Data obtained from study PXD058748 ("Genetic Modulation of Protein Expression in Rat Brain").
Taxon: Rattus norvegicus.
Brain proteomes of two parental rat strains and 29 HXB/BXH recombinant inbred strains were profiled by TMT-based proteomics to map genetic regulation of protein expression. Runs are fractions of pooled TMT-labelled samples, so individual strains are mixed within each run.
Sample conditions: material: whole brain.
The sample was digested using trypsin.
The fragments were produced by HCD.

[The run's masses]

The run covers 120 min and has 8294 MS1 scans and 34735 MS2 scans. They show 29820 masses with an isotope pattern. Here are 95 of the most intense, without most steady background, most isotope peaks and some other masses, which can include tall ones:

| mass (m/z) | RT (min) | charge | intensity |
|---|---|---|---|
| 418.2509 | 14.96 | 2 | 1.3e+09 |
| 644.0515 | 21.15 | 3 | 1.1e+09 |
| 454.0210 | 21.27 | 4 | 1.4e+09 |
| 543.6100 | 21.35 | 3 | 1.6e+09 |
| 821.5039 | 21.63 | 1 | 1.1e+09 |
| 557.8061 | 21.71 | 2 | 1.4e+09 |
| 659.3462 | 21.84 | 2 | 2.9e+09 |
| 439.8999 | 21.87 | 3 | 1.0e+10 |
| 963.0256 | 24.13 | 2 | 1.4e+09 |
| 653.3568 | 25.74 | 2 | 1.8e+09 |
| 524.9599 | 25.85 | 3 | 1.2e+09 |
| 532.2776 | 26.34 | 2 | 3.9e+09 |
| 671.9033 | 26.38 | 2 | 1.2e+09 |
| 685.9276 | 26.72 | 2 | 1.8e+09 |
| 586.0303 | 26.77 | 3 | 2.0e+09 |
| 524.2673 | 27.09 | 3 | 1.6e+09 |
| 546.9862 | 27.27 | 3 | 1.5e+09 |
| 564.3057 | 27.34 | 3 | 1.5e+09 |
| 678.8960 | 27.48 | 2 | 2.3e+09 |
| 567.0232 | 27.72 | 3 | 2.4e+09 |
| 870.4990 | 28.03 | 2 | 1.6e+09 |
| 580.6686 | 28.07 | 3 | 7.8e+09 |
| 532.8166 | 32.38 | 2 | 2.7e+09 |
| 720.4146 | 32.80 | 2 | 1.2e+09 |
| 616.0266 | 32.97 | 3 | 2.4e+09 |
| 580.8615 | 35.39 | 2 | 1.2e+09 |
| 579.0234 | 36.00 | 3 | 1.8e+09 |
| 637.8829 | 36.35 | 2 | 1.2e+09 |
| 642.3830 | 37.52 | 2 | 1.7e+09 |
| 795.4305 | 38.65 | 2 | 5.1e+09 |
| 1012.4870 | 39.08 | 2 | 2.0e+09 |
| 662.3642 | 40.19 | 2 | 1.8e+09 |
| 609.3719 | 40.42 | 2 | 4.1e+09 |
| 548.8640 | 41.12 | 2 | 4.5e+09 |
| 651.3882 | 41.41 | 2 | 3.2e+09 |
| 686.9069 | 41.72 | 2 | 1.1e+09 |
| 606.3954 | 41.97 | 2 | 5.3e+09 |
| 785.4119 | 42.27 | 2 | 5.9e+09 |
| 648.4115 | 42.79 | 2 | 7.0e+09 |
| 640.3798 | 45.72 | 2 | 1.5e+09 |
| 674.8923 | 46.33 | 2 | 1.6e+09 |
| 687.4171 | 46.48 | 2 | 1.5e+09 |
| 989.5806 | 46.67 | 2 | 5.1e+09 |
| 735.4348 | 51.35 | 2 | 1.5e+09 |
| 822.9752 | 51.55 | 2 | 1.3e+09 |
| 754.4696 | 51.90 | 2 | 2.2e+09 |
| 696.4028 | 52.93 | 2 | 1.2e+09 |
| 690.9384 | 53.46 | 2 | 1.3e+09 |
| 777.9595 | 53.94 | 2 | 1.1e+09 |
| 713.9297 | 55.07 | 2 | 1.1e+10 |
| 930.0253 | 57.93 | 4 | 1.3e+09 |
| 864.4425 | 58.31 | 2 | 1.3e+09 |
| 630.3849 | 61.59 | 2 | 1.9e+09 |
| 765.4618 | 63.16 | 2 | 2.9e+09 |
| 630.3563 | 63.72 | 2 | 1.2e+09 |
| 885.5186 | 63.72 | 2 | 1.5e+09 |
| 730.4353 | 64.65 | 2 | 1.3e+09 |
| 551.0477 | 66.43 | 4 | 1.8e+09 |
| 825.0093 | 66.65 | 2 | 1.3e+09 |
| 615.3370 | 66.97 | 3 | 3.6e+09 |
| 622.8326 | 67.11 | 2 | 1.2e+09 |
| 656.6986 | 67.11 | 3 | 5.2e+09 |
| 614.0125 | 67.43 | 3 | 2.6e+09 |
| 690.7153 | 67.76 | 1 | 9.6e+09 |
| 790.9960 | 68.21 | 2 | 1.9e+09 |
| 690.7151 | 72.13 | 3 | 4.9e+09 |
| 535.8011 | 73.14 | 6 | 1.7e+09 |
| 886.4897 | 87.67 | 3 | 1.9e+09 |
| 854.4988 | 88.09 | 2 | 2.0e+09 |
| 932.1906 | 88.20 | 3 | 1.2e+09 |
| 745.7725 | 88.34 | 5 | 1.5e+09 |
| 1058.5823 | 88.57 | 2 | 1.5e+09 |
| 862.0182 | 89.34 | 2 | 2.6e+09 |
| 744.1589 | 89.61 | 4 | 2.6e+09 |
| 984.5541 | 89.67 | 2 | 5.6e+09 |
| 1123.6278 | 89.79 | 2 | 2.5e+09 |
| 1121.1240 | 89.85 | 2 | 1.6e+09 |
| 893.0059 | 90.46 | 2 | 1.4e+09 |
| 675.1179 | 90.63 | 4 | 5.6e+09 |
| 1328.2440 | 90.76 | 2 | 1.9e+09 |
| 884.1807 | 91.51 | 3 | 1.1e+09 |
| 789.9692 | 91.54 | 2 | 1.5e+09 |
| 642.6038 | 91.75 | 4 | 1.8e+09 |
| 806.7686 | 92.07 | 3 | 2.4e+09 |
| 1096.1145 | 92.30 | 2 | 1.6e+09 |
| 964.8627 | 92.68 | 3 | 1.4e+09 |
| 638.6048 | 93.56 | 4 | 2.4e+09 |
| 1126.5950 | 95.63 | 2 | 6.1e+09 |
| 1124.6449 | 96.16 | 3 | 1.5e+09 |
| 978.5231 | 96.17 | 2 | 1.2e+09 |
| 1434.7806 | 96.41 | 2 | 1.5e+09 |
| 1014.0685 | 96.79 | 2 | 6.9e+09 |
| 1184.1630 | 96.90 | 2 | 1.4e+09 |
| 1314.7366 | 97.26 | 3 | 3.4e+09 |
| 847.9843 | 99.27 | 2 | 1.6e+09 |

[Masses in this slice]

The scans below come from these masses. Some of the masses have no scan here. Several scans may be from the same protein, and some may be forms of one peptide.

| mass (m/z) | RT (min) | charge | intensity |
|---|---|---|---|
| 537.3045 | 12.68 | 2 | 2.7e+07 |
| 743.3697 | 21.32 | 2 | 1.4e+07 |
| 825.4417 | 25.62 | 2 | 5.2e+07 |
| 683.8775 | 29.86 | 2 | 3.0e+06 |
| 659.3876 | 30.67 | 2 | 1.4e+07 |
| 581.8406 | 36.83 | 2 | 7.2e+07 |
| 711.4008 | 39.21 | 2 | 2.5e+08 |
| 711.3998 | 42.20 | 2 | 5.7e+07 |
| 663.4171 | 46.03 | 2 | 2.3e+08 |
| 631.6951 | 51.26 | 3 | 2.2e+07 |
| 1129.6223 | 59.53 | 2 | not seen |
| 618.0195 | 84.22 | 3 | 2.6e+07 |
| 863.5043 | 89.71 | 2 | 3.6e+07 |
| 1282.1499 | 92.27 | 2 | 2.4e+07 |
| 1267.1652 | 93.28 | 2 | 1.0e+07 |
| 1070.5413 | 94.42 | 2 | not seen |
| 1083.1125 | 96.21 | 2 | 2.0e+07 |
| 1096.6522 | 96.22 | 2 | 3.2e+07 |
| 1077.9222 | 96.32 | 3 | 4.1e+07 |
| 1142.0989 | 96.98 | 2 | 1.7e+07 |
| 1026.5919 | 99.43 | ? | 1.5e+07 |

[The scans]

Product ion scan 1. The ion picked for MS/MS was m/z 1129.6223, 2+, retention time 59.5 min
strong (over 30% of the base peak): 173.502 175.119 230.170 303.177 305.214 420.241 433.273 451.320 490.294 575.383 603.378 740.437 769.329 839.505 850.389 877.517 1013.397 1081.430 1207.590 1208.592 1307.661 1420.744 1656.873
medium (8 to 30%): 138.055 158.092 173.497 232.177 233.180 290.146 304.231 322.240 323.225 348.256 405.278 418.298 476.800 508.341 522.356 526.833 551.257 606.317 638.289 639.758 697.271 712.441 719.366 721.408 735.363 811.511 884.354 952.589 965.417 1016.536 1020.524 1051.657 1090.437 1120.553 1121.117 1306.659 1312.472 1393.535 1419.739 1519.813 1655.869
Ions assigned:
175.119: y_1+ +R
303.177: y_3+ +GA
719.366: y_7+
1120.553: y_11+
1207.590: y_12+ +S
1306.659: y_13+ +V
1419.739: y_14+ +L
1655.869: y_16+ +HV
433.273: b_1+ +(+304.21)-Q
490.294: b_2+ +G
603.378: b_3+ +I
740.437: b_4+ +H
839.505: b_5+ +V
952.589: b_6+ +L
1051.657: b_7+ +V
158.092: y_1-NH3+
405.278: a_1+
575.383: a_3+
712.441: a_4+
811.511: a_5+
1121.117: p-NH3++
305.214: tag ion
1208.592: y_12+ iso1
1307.661: y_13+ iso1
Leading candidate: (+304.21)-QGIHVLVSTSNVSSLEGAR, 99%
Protein: Fatty acid synthase (Fasn, P12785)

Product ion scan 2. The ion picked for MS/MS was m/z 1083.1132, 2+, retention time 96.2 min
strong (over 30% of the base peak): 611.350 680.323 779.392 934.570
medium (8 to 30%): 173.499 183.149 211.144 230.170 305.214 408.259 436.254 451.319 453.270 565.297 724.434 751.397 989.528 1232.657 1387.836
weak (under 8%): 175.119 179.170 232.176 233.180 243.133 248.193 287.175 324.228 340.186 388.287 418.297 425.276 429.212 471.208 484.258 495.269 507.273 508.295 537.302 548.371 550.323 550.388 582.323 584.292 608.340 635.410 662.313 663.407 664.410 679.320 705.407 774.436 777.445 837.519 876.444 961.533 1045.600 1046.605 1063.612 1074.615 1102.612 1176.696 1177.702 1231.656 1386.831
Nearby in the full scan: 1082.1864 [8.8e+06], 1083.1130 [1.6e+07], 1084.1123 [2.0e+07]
Ions assigned:
451.319: y_1+ +K(+304.21)
611.350: y_2+ +C(+57.02)
724.434: y_3+ +I
837.519: y_4+ +L
934.570: y_5+ +P
1063.612: y_6+ +E
1176.696: y_7+ +L
1386.831: y_9+ +PL
436.254: b_1+ +(+304.21)-M
565.297: b_2+ +E
680.323: b_3+ +D
779.392: b_4+ +V
876.444: b_5+ +P
989.528: b_6+ +L
1102.612: b_7+ +L
1231.656: b_8+ +E
1045.600: y_6-H2O+
662.313: b_3-H2O+
408.259: a_1+
537.302: a_2+
751.397: a_4+
961.533: a_6+
1074.615: a_7+
183.149: internal-PL-CO
211.144: internal-PL
243.133: internal-LE
324.228: internal-PLL
340.186: internal-LEP
453.270: internal-PLLE
484.258: internal-PLIC(+57.02)
550.323: internal-PLLEP
663.407: internal-PLLEPL
305.214: tag ion
1046.605: y_6-H2O+ iso1
1232.657: b_8+ iso1
Leading candidate: (+304.21)-MEDVPLLEPLIC(+57.02)K(+304.21), 99%
Protein: WD repeat domain 20 (Wdr20, A0A8I6A891)

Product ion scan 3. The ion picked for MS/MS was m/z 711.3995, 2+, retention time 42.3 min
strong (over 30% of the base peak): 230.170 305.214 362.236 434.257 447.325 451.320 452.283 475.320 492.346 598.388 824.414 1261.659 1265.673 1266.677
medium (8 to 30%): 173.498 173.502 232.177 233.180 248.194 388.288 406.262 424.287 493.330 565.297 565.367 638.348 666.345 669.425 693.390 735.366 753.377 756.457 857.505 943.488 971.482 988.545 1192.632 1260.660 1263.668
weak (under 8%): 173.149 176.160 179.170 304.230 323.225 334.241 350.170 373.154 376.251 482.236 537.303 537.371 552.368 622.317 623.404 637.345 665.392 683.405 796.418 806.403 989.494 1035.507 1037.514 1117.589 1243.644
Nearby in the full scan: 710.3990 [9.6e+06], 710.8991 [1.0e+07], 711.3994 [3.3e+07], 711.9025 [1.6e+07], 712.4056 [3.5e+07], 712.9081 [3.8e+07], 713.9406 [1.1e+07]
Ions assigned:
451.320: y_1+ +K(+304.21)
598.388: y_2+ +F
669.425: y_3+ +A
756.457: y_4+ +S
857.505: y_5+ +T
988.545: y_6+ +M
434.257: b_1+ +(+304.21)-E
565.297: b_2+ +M
666.345: b_3+ +T
753.377: b_4+ +S
824.414: b_5+ +A
971.482: b_6+ +F
735.366: b_4-H2O+
806.403: b_5-H2O+
406.262: a_1+
537.303: a_2+
638.348: a_3+
796.418: a_5+
943.488: a_6+
305.214: tag ion
Leading candidate: (+304.21)-EMTSAFK(+304.21), 99%
Protein: Methylcrotonoyl-CoA carboxylase subunit alpha, mitochondrial (Mccc1, Q5I0C3)

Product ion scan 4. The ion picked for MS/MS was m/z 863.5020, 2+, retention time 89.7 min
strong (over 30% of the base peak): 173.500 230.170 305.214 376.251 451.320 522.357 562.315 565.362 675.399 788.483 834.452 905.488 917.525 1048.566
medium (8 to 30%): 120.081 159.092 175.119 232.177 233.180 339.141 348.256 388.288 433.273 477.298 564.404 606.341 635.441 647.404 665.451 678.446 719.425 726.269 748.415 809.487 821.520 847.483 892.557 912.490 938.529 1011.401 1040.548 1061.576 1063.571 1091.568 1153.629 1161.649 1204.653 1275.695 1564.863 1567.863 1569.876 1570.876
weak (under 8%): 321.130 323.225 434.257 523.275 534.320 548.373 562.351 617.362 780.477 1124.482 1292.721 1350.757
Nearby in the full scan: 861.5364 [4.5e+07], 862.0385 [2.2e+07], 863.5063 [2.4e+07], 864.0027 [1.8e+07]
Ions assigned:
451.320: y_1+ +K(+304.21)
565.362: y_2+ +N
678.446: y_3+ +I
809.487: y_4+ +M
938.529: y_5+ +E
1350.757: y_9+
376.251: b_1+ +(+304.21)-A
433.273: b_2+ +G
562.315: b_3+ +E
675.399: b_4+ +I
788.483: b_5+ +I
917.525: b_6+ +E
1048.566: b_7+ +M
1161.649: b_8+ +I
1275.695: b_9+ +N
348.256: a_1+
534.320: a_3+
647.404: a_4+
305.214: tag ion
Leading candidate: (+304.21)-AGEIIEMINK(+304.21), 99%
Protein: Nucleoside diphosphate kinase homolog 7 (Nme7, Q9QXL7)

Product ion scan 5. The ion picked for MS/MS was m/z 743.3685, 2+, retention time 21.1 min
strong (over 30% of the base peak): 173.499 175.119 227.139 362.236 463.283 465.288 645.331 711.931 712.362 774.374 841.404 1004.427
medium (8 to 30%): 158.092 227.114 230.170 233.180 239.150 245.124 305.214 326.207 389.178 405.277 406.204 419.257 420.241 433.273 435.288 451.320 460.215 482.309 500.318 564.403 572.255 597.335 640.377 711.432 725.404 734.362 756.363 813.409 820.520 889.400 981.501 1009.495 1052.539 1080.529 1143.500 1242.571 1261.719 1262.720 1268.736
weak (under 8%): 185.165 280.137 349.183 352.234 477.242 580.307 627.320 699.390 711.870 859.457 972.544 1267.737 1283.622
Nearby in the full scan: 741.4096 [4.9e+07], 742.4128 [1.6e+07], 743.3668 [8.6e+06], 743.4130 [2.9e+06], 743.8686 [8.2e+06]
Ions assigned:
175.119: y_1+ +R
349.183: y_3+ +SS
406.204: y_4+ +G
477.242: y_5+ +A
645.331: y_7+ +PA
774.374: y_8+ +E
889.400: y_9+ +D
1004.427: y_10+ +D
227.139: b_2+ +(+42.01)-AL
326.207: b_3+ +V
482.309: b_4+ +R
597.335: b_5+ +D
712.362: b_6+ +D
841.404: b_7+ +E
1009.495: b_9+ +PA
1080.529: b_10+ +A
158.092: y_1-NH3+
245.124: y_2-NH3+
389.178: y_4-NH3+
460.215: y_5-NH3+
627.320: y_7-H2O+
756.363: y_8-H2O+
1143.500: y_11-NH3+
572.255: y_11-NH3++
1242.571: y_12-NH3+
580.307: b_5-NH3+
813.409: a_7+
981.501: a_9+
1052.539: a_10+
734.362: p-H2O++
Leading candidate: (+42.01)-ALVRDDEPAAGSSR, 99%
Protein: Rab11 family-interacting protein 5 (Rab11fip5, A0A0G2K1W1)

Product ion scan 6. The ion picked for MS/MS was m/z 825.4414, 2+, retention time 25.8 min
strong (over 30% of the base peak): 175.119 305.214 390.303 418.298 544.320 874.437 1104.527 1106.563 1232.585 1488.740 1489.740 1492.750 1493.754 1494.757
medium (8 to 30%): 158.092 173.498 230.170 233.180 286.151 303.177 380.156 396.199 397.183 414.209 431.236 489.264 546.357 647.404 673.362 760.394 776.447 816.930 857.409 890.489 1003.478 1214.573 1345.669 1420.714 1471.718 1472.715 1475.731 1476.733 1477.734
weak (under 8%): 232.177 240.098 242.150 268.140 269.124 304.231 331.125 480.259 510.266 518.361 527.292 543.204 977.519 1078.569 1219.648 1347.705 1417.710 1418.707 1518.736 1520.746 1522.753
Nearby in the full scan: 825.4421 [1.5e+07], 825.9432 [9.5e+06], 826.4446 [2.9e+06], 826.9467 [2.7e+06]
Ions assigned:
175.119: y_1+ +R
303.177: y_2+ +Q
431.236: y_3+ +Q
544.320: y_4+ +L
673.362: y_5+ +E
760.394: y_6+ +S
874.437: y_7+ +N
1003.478: y_8+ +E
1104.527: y_9+ +T
1232.585: y_10+ +Q
418.298: b_1+ +(+304.21)-L
546.357: b_2+ +Q
647.404: b_3+ +T
776.447: b_4+ +E
890.489: b_5+ +N
977.519: b_6+ +S
1106.563: b_7+ +E
1219.648: b_8+ +L
1347.705: b_9+ +Q
158.092: y_1-NH3+
286.151: y_2-NH3+
414.209: y_3-NH3+
527.292: y_4-NH3+
857.409: y_7-NH3+
1214.573: y_10-H2O+
390.303: a_1+
518.361: a_2+
1078.569: a_7+
816.930: p-NH3++
242.150: internal-LQ
331.125: internal-ENS
305.214: tag ion
Leading candidate: (+304.21)-LQTENSELQQR, 99%
Protein: General vesicular transport factor p115 (Uso1, P41542)

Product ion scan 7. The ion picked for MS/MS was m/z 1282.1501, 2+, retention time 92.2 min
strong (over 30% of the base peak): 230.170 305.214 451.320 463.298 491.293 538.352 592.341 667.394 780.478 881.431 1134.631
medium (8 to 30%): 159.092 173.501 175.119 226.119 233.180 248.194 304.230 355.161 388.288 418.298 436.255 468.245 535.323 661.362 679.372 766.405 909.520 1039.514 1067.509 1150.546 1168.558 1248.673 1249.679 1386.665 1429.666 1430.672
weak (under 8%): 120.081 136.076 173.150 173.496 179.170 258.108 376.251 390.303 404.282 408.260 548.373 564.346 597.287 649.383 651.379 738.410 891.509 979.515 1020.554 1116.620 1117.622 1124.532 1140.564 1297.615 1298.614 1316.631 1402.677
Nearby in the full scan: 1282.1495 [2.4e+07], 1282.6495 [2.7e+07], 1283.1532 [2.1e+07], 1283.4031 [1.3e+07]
Ions assigned:
451.320: y_1+ +K(+304.21)
538.352: y_2+ +S
667.394: y_3+ +E
780.478: y_4+ +L
909.520: y_5+ +E
1134.631: y_7+ +PQ
1248.673: y_8+ +N
491.293: b_1+ +(+304.21)-W
592.341: b_2+ +T
679.372: b_3+ +S
766.405: b_4+ +S
881.431: b_5+ +D
1067.509: b_6+ +W
1168.558: b_7+ +T
1429.666: b_9+ +FN
649.383: y_3-H2O+
891.509: y_5-H2O+
1020.554: y_6-NH3+
1116.620: y_7-H2O+
661.362: b_3-H2O+
1150.546: b_7-H2O+
1297.615: b_8-H2O+
463.298: a_1+
564.346: a_2+
651.379: a_3+
738.410: a_4+
1039.514: a_6+
1140.564: a_7+
226.119: internal-PQ
258.108: internal-QE
355.161: internal-PQE
468.245: internal-PQEL
597.287: internal-PQELE
120.081: immonium F
159.092: immonium W
305.214: tag ion
1117.622: y_7-H2O+ iso1
1249.679: y_8+ iso1
1298.614: b_8-H2O+ iso1
1430.672: b_9+ iso1
Leading candidate: (+304.21)-WTSSDWTFNPQELESK(+304.21), 99%
Protein: Kynurenine--oxoglutarate transaminase 3 (Kyat3, Q58FK9)

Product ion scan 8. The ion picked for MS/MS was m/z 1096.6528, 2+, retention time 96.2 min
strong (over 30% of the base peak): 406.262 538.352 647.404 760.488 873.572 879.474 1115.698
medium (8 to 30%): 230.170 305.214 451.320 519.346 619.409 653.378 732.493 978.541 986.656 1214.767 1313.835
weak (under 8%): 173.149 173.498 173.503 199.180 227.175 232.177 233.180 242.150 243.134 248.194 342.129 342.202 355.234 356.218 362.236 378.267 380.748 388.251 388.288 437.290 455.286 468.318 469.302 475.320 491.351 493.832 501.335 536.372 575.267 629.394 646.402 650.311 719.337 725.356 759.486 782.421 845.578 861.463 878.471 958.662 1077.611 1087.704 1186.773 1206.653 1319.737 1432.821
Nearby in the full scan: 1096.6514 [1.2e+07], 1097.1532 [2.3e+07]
Ions assigned:
451.320: y_1+ +K(+304.21)
538.352: y_2+ +S
653.378: y_3+ +D
782.421: y_4+ +E
879.474: y_5+ +P
978.541: y_6+ +V
1077.611: y_7+ +V
1206.653: y_8+ +E
1319.737: y_9+ +L
1432.821: y_10+ +I
406.262: b_1+ +(+304.21)-T
519.346: b_2+ +L
647.404: b_3+ +Q
760.488: b_4+ +I
873.572: b_5+ +I
986.656: b_6+ +L
1115.698: b_7+ +E
1214.767: b_8+ +V
1313.835: b_9+ +V
861.463: y_5-H2O+
501.335: b_2-H2O+
629.394: b_3-H2O+
378.267: a_1+
491.351: a_2+
619.409: a_3+
732.493: a_4+
845.578: a_5+
958.662: a_6+
1087.704: a_7+
1186.773: a_8+
199.180: internal-II-CO
227.175: internal-II
242.150: internal-LQ
243.134: internal-LE
342.129: internal-PED
342.202: internal-LEV
355.234: internal-LQI
356.218: internal-ILE
455.286: internal-ILEV
468.318: internal-LQII
469.302: internal-IILE
305.214: tag ion
Leading candidate: (+304.21)-TLQIILEVVPEDSK(+304.21), 99%
Protein: Solute carrier family 7 member 11 (Slc7a11, A0ABK0LY33)

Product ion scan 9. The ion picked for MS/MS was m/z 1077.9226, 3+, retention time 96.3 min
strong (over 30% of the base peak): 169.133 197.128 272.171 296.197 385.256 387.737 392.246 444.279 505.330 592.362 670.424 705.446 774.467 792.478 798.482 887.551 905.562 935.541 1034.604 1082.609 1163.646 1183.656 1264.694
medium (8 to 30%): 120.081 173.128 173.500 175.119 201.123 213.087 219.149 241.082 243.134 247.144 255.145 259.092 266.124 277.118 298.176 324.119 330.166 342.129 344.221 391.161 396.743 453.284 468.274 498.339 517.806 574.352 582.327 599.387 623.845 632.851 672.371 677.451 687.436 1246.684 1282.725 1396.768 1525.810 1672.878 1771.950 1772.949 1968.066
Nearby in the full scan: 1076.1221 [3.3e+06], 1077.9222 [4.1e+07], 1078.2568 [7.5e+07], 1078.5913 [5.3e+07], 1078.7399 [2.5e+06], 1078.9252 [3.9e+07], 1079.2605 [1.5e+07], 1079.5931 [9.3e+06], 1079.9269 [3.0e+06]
Ions assigned:
175.119: y_1+ +R
272.171: y_2+ +P
385.256: y_3+ +L
498.339: y_4+ +I
599.387: y_5+ +T
670.424: y_6+ +A
798.482: y_7+ +Q
935.541: y_8+ +H
468.274: y_8++
1082.609: y_9+ +F
1183.656: y_10+ +T
1282.725: y_11+ +V
1396.768: y_12+ +N
1525.810: y_13+ +E
1672.878: y_14+ +F
1771.950: y_15+ +V
1968.066: y_17+ +PV
392.246: b_1+ +(+304.21)-S
505.330: b_2+ +L
592.362: b_3+ +S
705.446: b_4+ +L
792.478: b_5+ +S
905.562: b_6+ +L
1034.604: b_7+ +E
1163.646: b_8+ +E
1264.694: b_9+ +T
255.145: y_2-NH3+
574.352: b_3-H2O+
687.436: b_4-H2O+
774.467: b_5-H2O+
887.551: b_6-H2O+
1246.684: b_9-H2O+
677.451: a_4+
169.133: internal-PV-CO
173.128: internal-LS-CO
197.128: internal-PV
201.123: internal-LS
219.149: internal-VF-CO
241.082: internal-EE-H2O
243.134: internal-LE
247.144: internal-VF
259.092: internal-EE
266.124: internal-HQ
277.118: internal-FE
296.197: internal-PVV
298.176: internal-TPV
330.166: internal-SLE
391.161: internal-FEN
120.081: immonium F
1772.949: y_15+ iso1
Leading candidate: (+304.21)-SLSLSLEETPVVFENVTFHQATILPR, 99%
Protein: Fatty acid synthase (Fasn, P12785)

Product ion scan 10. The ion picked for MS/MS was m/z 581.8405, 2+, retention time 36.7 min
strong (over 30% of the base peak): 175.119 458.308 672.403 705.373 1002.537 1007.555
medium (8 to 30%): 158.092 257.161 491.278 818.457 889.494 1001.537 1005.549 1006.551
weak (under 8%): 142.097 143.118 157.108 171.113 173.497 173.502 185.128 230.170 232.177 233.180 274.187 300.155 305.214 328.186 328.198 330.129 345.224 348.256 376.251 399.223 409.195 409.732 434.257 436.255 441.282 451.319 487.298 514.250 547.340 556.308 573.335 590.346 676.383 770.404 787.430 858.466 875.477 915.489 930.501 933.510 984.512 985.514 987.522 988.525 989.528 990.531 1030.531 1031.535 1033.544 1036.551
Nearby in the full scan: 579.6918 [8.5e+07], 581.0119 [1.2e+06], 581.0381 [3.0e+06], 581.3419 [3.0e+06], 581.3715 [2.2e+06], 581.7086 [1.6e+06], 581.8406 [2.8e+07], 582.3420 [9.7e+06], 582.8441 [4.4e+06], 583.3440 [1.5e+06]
Ions assigned:
175.119: y_1+ +R
274.187: y_2+ +V
345.224: y_3+ +A
458.308: y_4+ +L
573.335: y_5+ +D
672.403: y_6+ +V
787.430: y_7+ +D
376.251: b_1+ +(+304.21)-A
491.278: b_2+ +D
590.346: b_3+ +V
705.373: b_4+ +D
818.457: b_5+ +L
889.494: b_6+ +A
157.108: y_1-H2O+
158.092: y_1-NH3+
257.161: y_2-NH3+
328.198: y_3-NH3+
441.282: y_4-NH3+
556.308: y_5-NH3+
770.404: y_7-NH3+
348.256: a_1+
143.118: internal-AV-CO
171.113: internal-AV
185.128: internal-LA
300.155: internal-DLA
328.186: internal-VDL
330.129: internal-DVD
399.223: internal-VDLA
305.214: tag ion
Leading candidate: (+304.21)-ADVDLAVR, 99%
Protein: Aldehyde dehydrogenase X, mitochondrial (Aldh1b1, Q66HF8)

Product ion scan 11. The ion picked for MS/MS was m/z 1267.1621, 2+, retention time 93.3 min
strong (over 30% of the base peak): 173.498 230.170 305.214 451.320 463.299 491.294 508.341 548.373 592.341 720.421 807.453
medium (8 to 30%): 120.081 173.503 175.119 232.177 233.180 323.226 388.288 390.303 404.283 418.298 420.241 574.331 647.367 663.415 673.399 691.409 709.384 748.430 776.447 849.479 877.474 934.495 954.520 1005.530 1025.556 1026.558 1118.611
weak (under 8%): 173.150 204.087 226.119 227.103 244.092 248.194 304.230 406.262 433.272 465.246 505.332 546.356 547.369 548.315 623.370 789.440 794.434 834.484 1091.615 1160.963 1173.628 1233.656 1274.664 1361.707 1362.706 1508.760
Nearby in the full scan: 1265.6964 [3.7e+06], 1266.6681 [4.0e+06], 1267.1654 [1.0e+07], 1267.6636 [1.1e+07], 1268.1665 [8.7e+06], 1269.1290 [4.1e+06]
Ions assigned:
451.320: y_1+ +K(+304.21)
508.341: y_2+ +G
623.370: y_3+ +D
720.421: y_4+ +P
807.453: y_5+ +S
954.520: y_6+ +F
1025.556: y_7+ +A
491.294: b_1+ +(+304.21)-W
592.341: b_2+ +T
691.409: b_3+ +V
748.430: b_4+ +G
877.474: b_5+ +E
934.495: b_6+ +G
1005.530: b_7+ +A
1118.611: b_8+ +L
1361.707: b_10+ +NE
1508.760: b_11+ +F
789.440: y_5-H2O+
574.331: b_2-H2O+
673.399: b_3-H2O+
463.299: a_1+
663.415: a_3+
849.479: a_5+
244.092: internal-NE
120.081: immonium F
305.214: tag ion
1026.558: y_7+ iso1
1362.706: b_10+ iso1
Leading candidate: (+304.21)-WTVGEGALNEFAFSPDGK(+304.21), 99%
Protein: WD repeat domain 20 (Wdr20, A0A8I6A891)

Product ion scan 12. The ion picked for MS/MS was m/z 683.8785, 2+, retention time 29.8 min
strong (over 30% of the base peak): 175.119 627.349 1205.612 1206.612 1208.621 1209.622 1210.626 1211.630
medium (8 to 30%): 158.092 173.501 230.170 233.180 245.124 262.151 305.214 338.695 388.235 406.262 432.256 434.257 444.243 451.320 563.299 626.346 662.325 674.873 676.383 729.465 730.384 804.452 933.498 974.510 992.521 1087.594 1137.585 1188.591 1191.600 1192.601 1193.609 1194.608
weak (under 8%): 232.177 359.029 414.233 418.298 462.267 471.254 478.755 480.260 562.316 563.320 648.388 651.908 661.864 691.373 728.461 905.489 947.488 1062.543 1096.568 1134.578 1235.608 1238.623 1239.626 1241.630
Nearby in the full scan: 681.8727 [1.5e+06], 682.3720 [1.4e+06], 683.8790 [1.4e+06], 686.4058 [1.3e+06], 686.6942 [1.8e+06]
Ions assigned:
175.119: y_1+ +R
262.151: y_2+ +S
462.267: y_4+ +SL
563.320: y_5+ +T
691.373: y_6+ +Q
933.498: y_8+ +EL
434.257: b_1+ +(+304.21)-E
563.299: b_2+ +E
676.383: b_3+ +L
905.489: b_5+ +QT
992.521: b_6+ +S
158.092: y_1-NH3+
245.124: y_2-NH3+
974.510: b_6-H2O+
1087.594: b_7-H2O+
406.262: a_1+
648.388: a_3+
674.873: p-H2O++
305.214: tag ion
Leading candidate: (+304.21)-EELQTSLSR, 99%
Protein: Thyroid hormone receptor interactor 11 (Trip11, A0A8I5ZKA2)

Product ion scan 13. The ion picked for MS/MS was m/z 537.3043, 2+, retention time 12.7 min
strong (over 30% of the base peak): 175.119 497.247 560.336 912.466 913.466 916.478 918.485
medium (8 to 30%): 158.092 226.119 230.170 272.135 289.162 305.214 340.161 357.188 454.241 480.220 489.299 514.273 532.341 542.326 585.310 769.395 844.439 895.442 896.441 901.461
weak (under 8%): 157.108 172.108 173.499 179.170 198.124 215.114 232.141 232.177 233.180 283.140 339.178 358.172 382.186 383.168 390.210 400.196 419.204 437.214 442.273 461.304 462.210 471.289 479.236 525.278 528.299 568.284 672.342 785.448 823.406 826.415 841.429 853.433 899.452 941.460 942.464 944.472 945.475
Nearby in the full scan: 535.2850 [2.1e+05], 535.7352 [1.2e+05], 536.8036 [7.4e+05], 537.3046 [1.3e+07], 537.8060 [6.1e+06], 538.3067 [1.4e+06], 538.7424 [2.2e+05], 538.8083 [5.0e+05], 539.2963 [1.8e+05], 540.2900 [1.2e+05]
Ions assigned:
175.119: y_1+ +R
232.141: y_2+ +G
289.162: y_3+ +G
514.273: y_5+ +PQ
585.310: y_6+ +A
672.342: y_7+ +S
489.299: b_2+ +(+304.21)-PS
560.336: b_3+ +A
785.448: b_5+ +PQ
157.108: y_1-H2O+
158.092: y_1-NH3+
215.114: y_2-NH3+
272.135: y_3-NH3+
400.196: y_4-NH3+
497.247: y_5-NH3+
568.284: y_6-NH3+
471.289: b_2-H2O+
542.326: b_3-H2O+
461.304: a_2+
532.341: a_3+
528.299: p-H2O++
283.140: internal-PQG
340.161: internal-PQGG
305.214: tag ion
Leading candidate: (+304.21)-PSAPQGGR, 85%

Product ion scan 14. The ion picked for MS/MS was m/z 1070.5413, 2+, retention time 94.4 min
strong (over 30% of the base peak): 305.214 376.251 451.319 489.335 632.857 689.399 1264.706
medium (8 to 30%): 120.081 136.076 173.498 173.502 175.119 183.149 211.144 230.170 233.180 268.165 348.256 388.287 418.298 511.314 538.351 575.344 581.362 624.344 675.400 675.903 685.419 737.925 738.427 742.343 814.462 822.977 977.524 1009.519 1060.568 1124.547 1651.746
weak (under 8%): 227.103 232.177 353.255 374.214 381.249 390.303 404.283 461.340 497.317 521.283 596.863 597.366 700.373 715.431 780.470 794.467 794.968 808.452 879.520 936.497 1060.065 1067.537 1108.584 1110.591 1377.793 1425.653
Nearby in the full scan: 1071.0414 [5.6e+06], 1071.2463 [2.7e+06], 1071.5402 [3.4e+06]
Ions assigned:
175.119: y_1+ +R
374.214: y_4+ +AAG
521.283: y_5+ +F
1009.519: y_9+
1124.547: y_10+ +D
1425.653: y_12+ +WD
1651.746: y_14+ +PE
376.251: b_1+ +(+304.21)-A
489.335: b_2+ +L
715.431: b_4+ +PE
348.256: a_1+
461.340: a_2+
120.081: immonium F
305.214: tag ion
Leading candidate: (+304.21)-ALPEWDDNFNIFAAGR, 90%
Protein: Rab11 family-interacting protein 5 (Rab11fip5, A0A0G2K1W1)

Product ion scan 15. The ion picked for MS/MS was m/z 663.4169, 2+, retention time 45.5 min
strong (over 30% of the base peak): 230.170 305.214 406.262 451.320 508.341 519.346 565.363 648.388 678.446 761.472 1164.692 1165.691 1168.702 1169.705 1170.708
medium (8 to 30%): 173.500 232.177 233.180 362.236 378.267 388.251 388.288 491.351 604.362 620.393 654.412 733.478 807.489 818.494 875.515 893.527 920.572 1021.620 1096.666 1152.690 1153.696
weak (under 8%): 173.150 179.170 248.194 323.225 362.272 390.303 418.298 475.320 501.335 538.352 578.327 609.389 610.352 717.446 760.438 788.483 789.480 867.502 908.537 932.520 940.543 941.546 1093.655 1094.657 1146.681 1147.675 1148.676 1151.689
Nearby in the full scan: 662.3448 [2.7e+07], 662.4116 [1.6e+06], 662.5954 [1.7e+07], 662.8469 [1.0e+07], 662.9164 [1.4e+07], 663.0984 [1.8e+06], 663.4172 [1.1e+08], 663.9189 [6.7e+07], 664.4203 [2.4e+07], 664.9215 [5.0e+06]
Ions assigned:
451.320: y_1+ +K(+304.21)
508.341: y_2+ +G
565.363: y_3+ +G
678.446: y_4+ +L
807.489: y_5+ +E
920.572: y_6+ +L
406.262: b_1+ +(+304.21)-T
519.346: b_2+ +L
648.388: b_3+ +E
761.472: b_4+ +L
818.494: b_5+ +G
875.515: b_6+ +G
789.480: y_5-H2O+
501.335: b_2-H2O+
378.267: a_1+
491.351: a_2+
620.393: a_3+
733.478: a_4+
654.412: p-H2O++
305.214: tag ion
Leading candidate: (+304.21)-TLELGGK(+304.21), 99%
Protein: 4-trimethylaminobutyraldehyde dehydrogenase (Aldh9a1, Q9JLJ3) (or a close relative)

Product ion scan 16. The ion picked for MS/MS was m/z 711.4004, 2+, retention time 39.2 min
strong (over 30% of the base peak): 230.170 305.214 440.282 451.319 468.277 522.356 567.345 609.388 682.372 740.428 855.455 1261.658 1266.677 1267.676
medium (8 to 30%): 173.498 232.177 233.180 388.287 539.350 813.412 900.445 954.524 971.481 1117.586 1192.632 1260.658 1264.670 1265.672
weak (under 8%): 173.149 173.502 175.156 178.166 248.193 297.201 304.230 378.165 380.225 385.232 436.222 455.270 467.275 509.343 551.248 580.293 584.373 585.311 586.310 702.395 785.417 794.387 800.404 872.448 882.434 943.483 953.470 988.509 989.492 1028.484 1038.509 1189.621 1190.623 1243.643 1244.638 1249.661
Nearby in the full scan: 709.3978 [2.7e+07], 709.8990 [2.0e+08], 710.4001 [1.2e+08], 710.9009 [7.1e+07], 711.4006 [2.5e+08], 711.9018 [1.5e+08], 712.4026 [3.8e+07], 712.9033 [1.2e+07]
Ions assigned:
451.319: y_1+ +K(+304.21)
522.356: y_2+ +A
609.388: y_3+ +S
740.428: y_4+ +M
855.455: y_5+ +D
954.524: y_6+ +V
468.277: b_1+ +(+304.21)-Y
567.345: b_2+ +V
682.372: b_3+ +D
813.412: b_4+ +M
900.445: b_5+ +S
971.481: b_6+ +A
882.434: b_5-H2O+
953.470: b_6-H2O+
440.282: a_1+
539.350: a_2+
785.417: a_4+
872.448: a_5+
943.483: a_6+
702.395: p-H2O++
305.214: tag ion
Leading candidate: (+304.21)-YVDMSAK(+304.21), 99%
Protein: ATP synthase peripheral stalk subunit OSCP, mitochondrial (Atp5po, Q06647)

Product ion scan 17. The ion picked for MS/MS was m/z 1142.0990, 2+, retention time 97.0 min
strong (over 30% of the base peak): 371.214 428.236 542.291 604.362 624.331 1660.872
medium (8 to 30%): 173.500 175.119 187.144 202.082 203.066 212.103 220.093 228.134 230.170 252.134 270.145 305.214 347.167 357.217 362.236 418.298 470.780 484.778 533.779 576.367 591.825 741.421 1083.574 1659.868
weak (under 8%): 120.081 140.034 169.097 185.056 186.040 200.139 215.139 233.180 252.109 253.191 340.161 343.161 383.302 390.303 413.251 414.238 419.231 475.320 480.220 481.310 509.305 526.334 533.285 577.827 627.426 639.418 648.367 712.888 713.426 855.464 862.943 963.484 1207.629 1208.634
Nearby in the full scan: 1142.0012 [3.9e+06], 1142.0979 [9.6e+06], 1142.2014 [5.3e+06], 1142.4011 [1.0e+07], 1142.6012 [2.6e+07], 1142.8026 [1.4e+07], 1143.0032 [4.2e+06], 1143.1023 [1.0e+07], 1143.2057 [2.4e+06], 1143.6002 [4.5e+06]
Ions assigned:
175.119: y_1+ +R
347.167: y_3+ +GD
1207.629: y_11+
1659.868: y_15+
362.236: b_1+ +(+304.21)-G
509.305: b_2+ +F
624.331: b_3+ +D
963.484: b_6+ +PNQ
481.310: a_2+
120.081: immonium F
305.214: tag ion
1208.634: y_11+ iso1
Leading candidate: (+304.21)-GFDPNQISVATLLFEGDR, 90%
Protein: Alkyldihydroxyacetonephosphate synthase, peroxisomal (Agps, Q9EQR2)

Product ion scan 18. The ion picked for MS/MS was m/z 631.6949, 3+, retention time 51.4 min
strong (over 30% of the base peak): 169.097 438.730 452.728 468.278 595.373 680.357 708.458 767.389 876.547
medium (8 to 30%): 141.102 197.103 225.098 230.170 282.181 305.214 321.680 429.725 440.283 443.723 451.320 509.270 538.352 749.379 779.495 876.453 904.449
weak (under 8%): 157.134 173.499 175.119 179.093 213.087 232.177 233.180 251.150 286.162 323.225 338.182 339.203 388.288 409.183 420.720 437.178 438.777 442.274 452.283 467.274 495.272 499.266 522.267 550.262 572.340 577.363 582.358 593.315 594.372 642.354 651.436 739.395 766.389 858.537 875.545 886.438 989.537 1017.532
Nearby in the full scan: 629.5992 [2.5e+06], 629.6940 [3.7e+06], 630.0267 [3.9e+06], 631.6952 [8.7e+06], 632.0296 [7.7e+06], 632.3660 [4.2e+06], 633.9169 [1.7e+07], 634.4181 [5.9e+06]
Ions assigned:
451.320: y_1+ +K(+304.21)
538.352: y_2+ +S
595.373: y_3+ +G
708.458: y_4+ +L
779.495: y_5+ +A
876.547: y_6+ +P
438.777: y_6++
468.278: b_1+ +(+304.21)-Y
680.357: b_3+ +PD
767.389: b_4+ +S
904.449: b_5+ +H
452.728: b_5++
1017.532: b_6+ +L
509.270: b_6++
593.315: b_8++ +PA
577.363: y_3-H2O+
858.537: y_6-H2O+
749.379: b_4-H2O+
886.438: b_5-H2O+
443.723: b_5-H2O++
440.283: a_1+
739.395: a_4+
876.453: a_5+
989.537: a_6+
141.102: internal-PA-CO
169.097: internal-PA
197.103: internal-SH-CO
213.087: internal-PD
225.098: internal-SH
251.150: internal-HL
282.181: internal-LPA
338.182: internal-SHL
339.203: internal-PALG
437.178: internal-PDSH
550.262: internal-PDSHL
305.214: tag ion
Leading candidate: (+304.21)-YPDSHLPALGSK(+304.21), 99%
Protein: Similar to KIAA1217 (Predicted), isoform CRA_b (RGD1563437_predicted, A6JMB2)

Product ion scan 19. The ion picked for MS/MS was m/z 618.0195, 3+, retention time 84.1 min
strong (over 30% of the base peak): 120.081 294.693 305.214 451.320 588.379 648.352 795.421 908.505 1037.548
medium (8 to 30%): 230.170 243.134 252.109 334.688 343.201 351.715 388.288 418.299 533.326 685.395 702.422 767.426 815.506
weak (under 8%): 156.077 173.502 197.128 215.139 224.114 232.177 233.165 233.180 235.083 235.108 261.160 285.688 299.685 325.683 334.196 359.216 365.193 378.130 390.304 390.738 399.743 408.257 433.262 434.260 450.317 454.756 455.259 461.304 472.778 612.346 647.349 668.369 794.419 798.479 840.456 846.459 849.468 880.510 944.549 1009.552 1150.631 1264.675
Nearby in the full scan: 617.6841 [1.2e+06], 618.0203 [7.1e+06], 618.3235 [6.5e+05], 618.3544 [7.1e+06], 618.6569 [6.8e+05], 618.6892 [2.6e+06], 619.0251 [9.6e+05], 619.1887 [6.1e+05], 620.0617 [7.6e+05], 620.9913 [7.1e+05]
Ions assigned:
451.320: y_1+ +K(+304.21)
588.379: y_2+ +H
294.693: y_2++
702.422: y_3+ +N
351.715: y_3++
815.506: y_4+ +L
408.257: y_4++
944.549: y_5+ +E
472.778: y_5++
418.299: b_1+ +(+304.21)-L
533.326: b_2+ +D
648.352: b_3+ +D
795.421: b_4+ +F
908.505: b_5+ +L
1037.548: b_6+ +E
1150.631: b_7+ +L
1264.675: b_8+ +N
685.395: y_3-NH3+
343.201: y_3-NH3++
798.479: y_4-NH3+
399.743: y_4-NH3++
390.304: a_1+
767.426: a_4+
880.510: a_5+
1009.552: a_6+
612.346: p-NH3+++
215.139: internal-LE-CO
224.114: internal-NH-CO
233.165: internal-FL-CO
243.134: internal-LE
252.109: internal-NH
261.160: internal-FL
365.193: internal-LNH
378.130: internal-DDF
120.081: immonium F
305.214: tag ion
Leading candidate: (+304.21)-LDDFLELNHK(+304.21), 99%
Protein: Ubiquitin-like domain-containing CTD phosphatase 1 (Ublcp1, Q5FWT7)

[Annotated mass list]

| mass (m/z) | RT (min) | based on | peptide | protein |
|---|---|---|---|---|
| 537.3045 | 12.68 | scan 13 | (+304.21)-PSAPQGGR | - |
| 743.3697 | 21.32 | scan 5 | (+42.01)-ALVRDDEPAAGSSR | Rab11fip5 |
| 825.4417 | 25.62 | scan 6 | (+304.21)-LQTENSELQQR | Uso1 |
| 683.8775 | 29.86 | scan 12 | (+304.21)-EELQTSLSR | Trip11 |
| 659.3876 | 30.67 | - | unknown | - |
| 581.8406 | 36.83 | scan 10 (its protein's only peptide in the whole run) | (+304.21)-ADVDLAVR | Aldh1b1 (rests on one peptide) |
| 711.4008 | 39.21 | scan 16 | (+304.21)-YVDMSAK(+304.21) | Atp5po |
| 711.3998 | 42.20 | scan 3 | (+304.21)-EMTSAFK(+304.21) | Mccc1 |
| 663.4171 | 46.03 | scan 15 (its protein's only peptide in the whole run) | (+304.21)-TLELGGK(+304.21) | Aldh9a1 (or a close relative) (rests on one peptide) |
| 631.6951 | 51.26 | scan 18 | (+304.21)-YPDSHLPALGSK(+304.21) | Similar to KIAA1217 (Predicted), isoform CRA_b (A6JMB2) |
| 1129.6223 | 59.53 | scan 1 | (+304.21)-QGIHVLVSTSNVSSLEGAR | Fasn |
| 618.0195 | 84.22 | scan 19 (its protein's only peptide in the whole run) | (+304.21)-LDDFLELNHK(+304.21) | Ublcp1 (rests on one peptide) |
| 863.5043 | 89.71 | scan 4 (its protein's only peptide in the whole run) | (+304.21)-AGEIIEMINK(+304.21) | Nme7 (rests on one peptide) |
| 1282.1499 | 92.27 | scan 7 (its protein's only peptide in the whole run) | (+304.21)-WTSSDWTFNPQELESK(+304.21) | Kyat3 (rests on one peptide) |
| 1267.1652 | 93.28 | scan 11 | (+304.21)-WTVGEGALNEFAFSPDGK(+304.21) | Wdr20 |
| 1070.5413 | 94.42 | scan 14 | (+304.21)-ALPEWDDNFNIFAAGR | Rab11fip5 |
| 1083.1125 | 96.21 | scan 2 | (+304.21)-MEDVPLLEPLIC(+57.02)K(+304.21) | Wdr20 |
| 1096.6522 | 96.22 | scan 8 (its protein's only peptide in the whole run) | (+304.21)-TLQIILEVVPEDSK(+304.21) | Slc7a11 (rests on one peptide) |
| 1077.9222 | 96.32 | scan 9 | (+304.21)-SLSLSLEETPVVFENVTFHQATILPR | Fasn |
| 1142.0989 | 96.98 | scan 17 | (+304.21)-GFDPNQISVATLLFEGDR | Agps |
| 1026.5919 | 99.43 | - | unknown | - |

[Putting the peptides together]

- Scans 1 and 9: 2 peptides of Fatty acid synthase (Fasn, P12785). These scans cover residues 902-927 and 1929-1947 of its 2505 residues.
- Scans 2 and 11: 2 peptides of WD repeat domain 20 (Wdr20, A0A8I6A891). These scans cover residues 290-307 and 591-603 of its 643 residues.
- Scans 5 and 14: 2 peptides of Rab11 family-interacting protein 5 (Rab11fip5, A0A0G2K1W1). These scans cover residues 2-15 and 635-650 of its 1317 residues.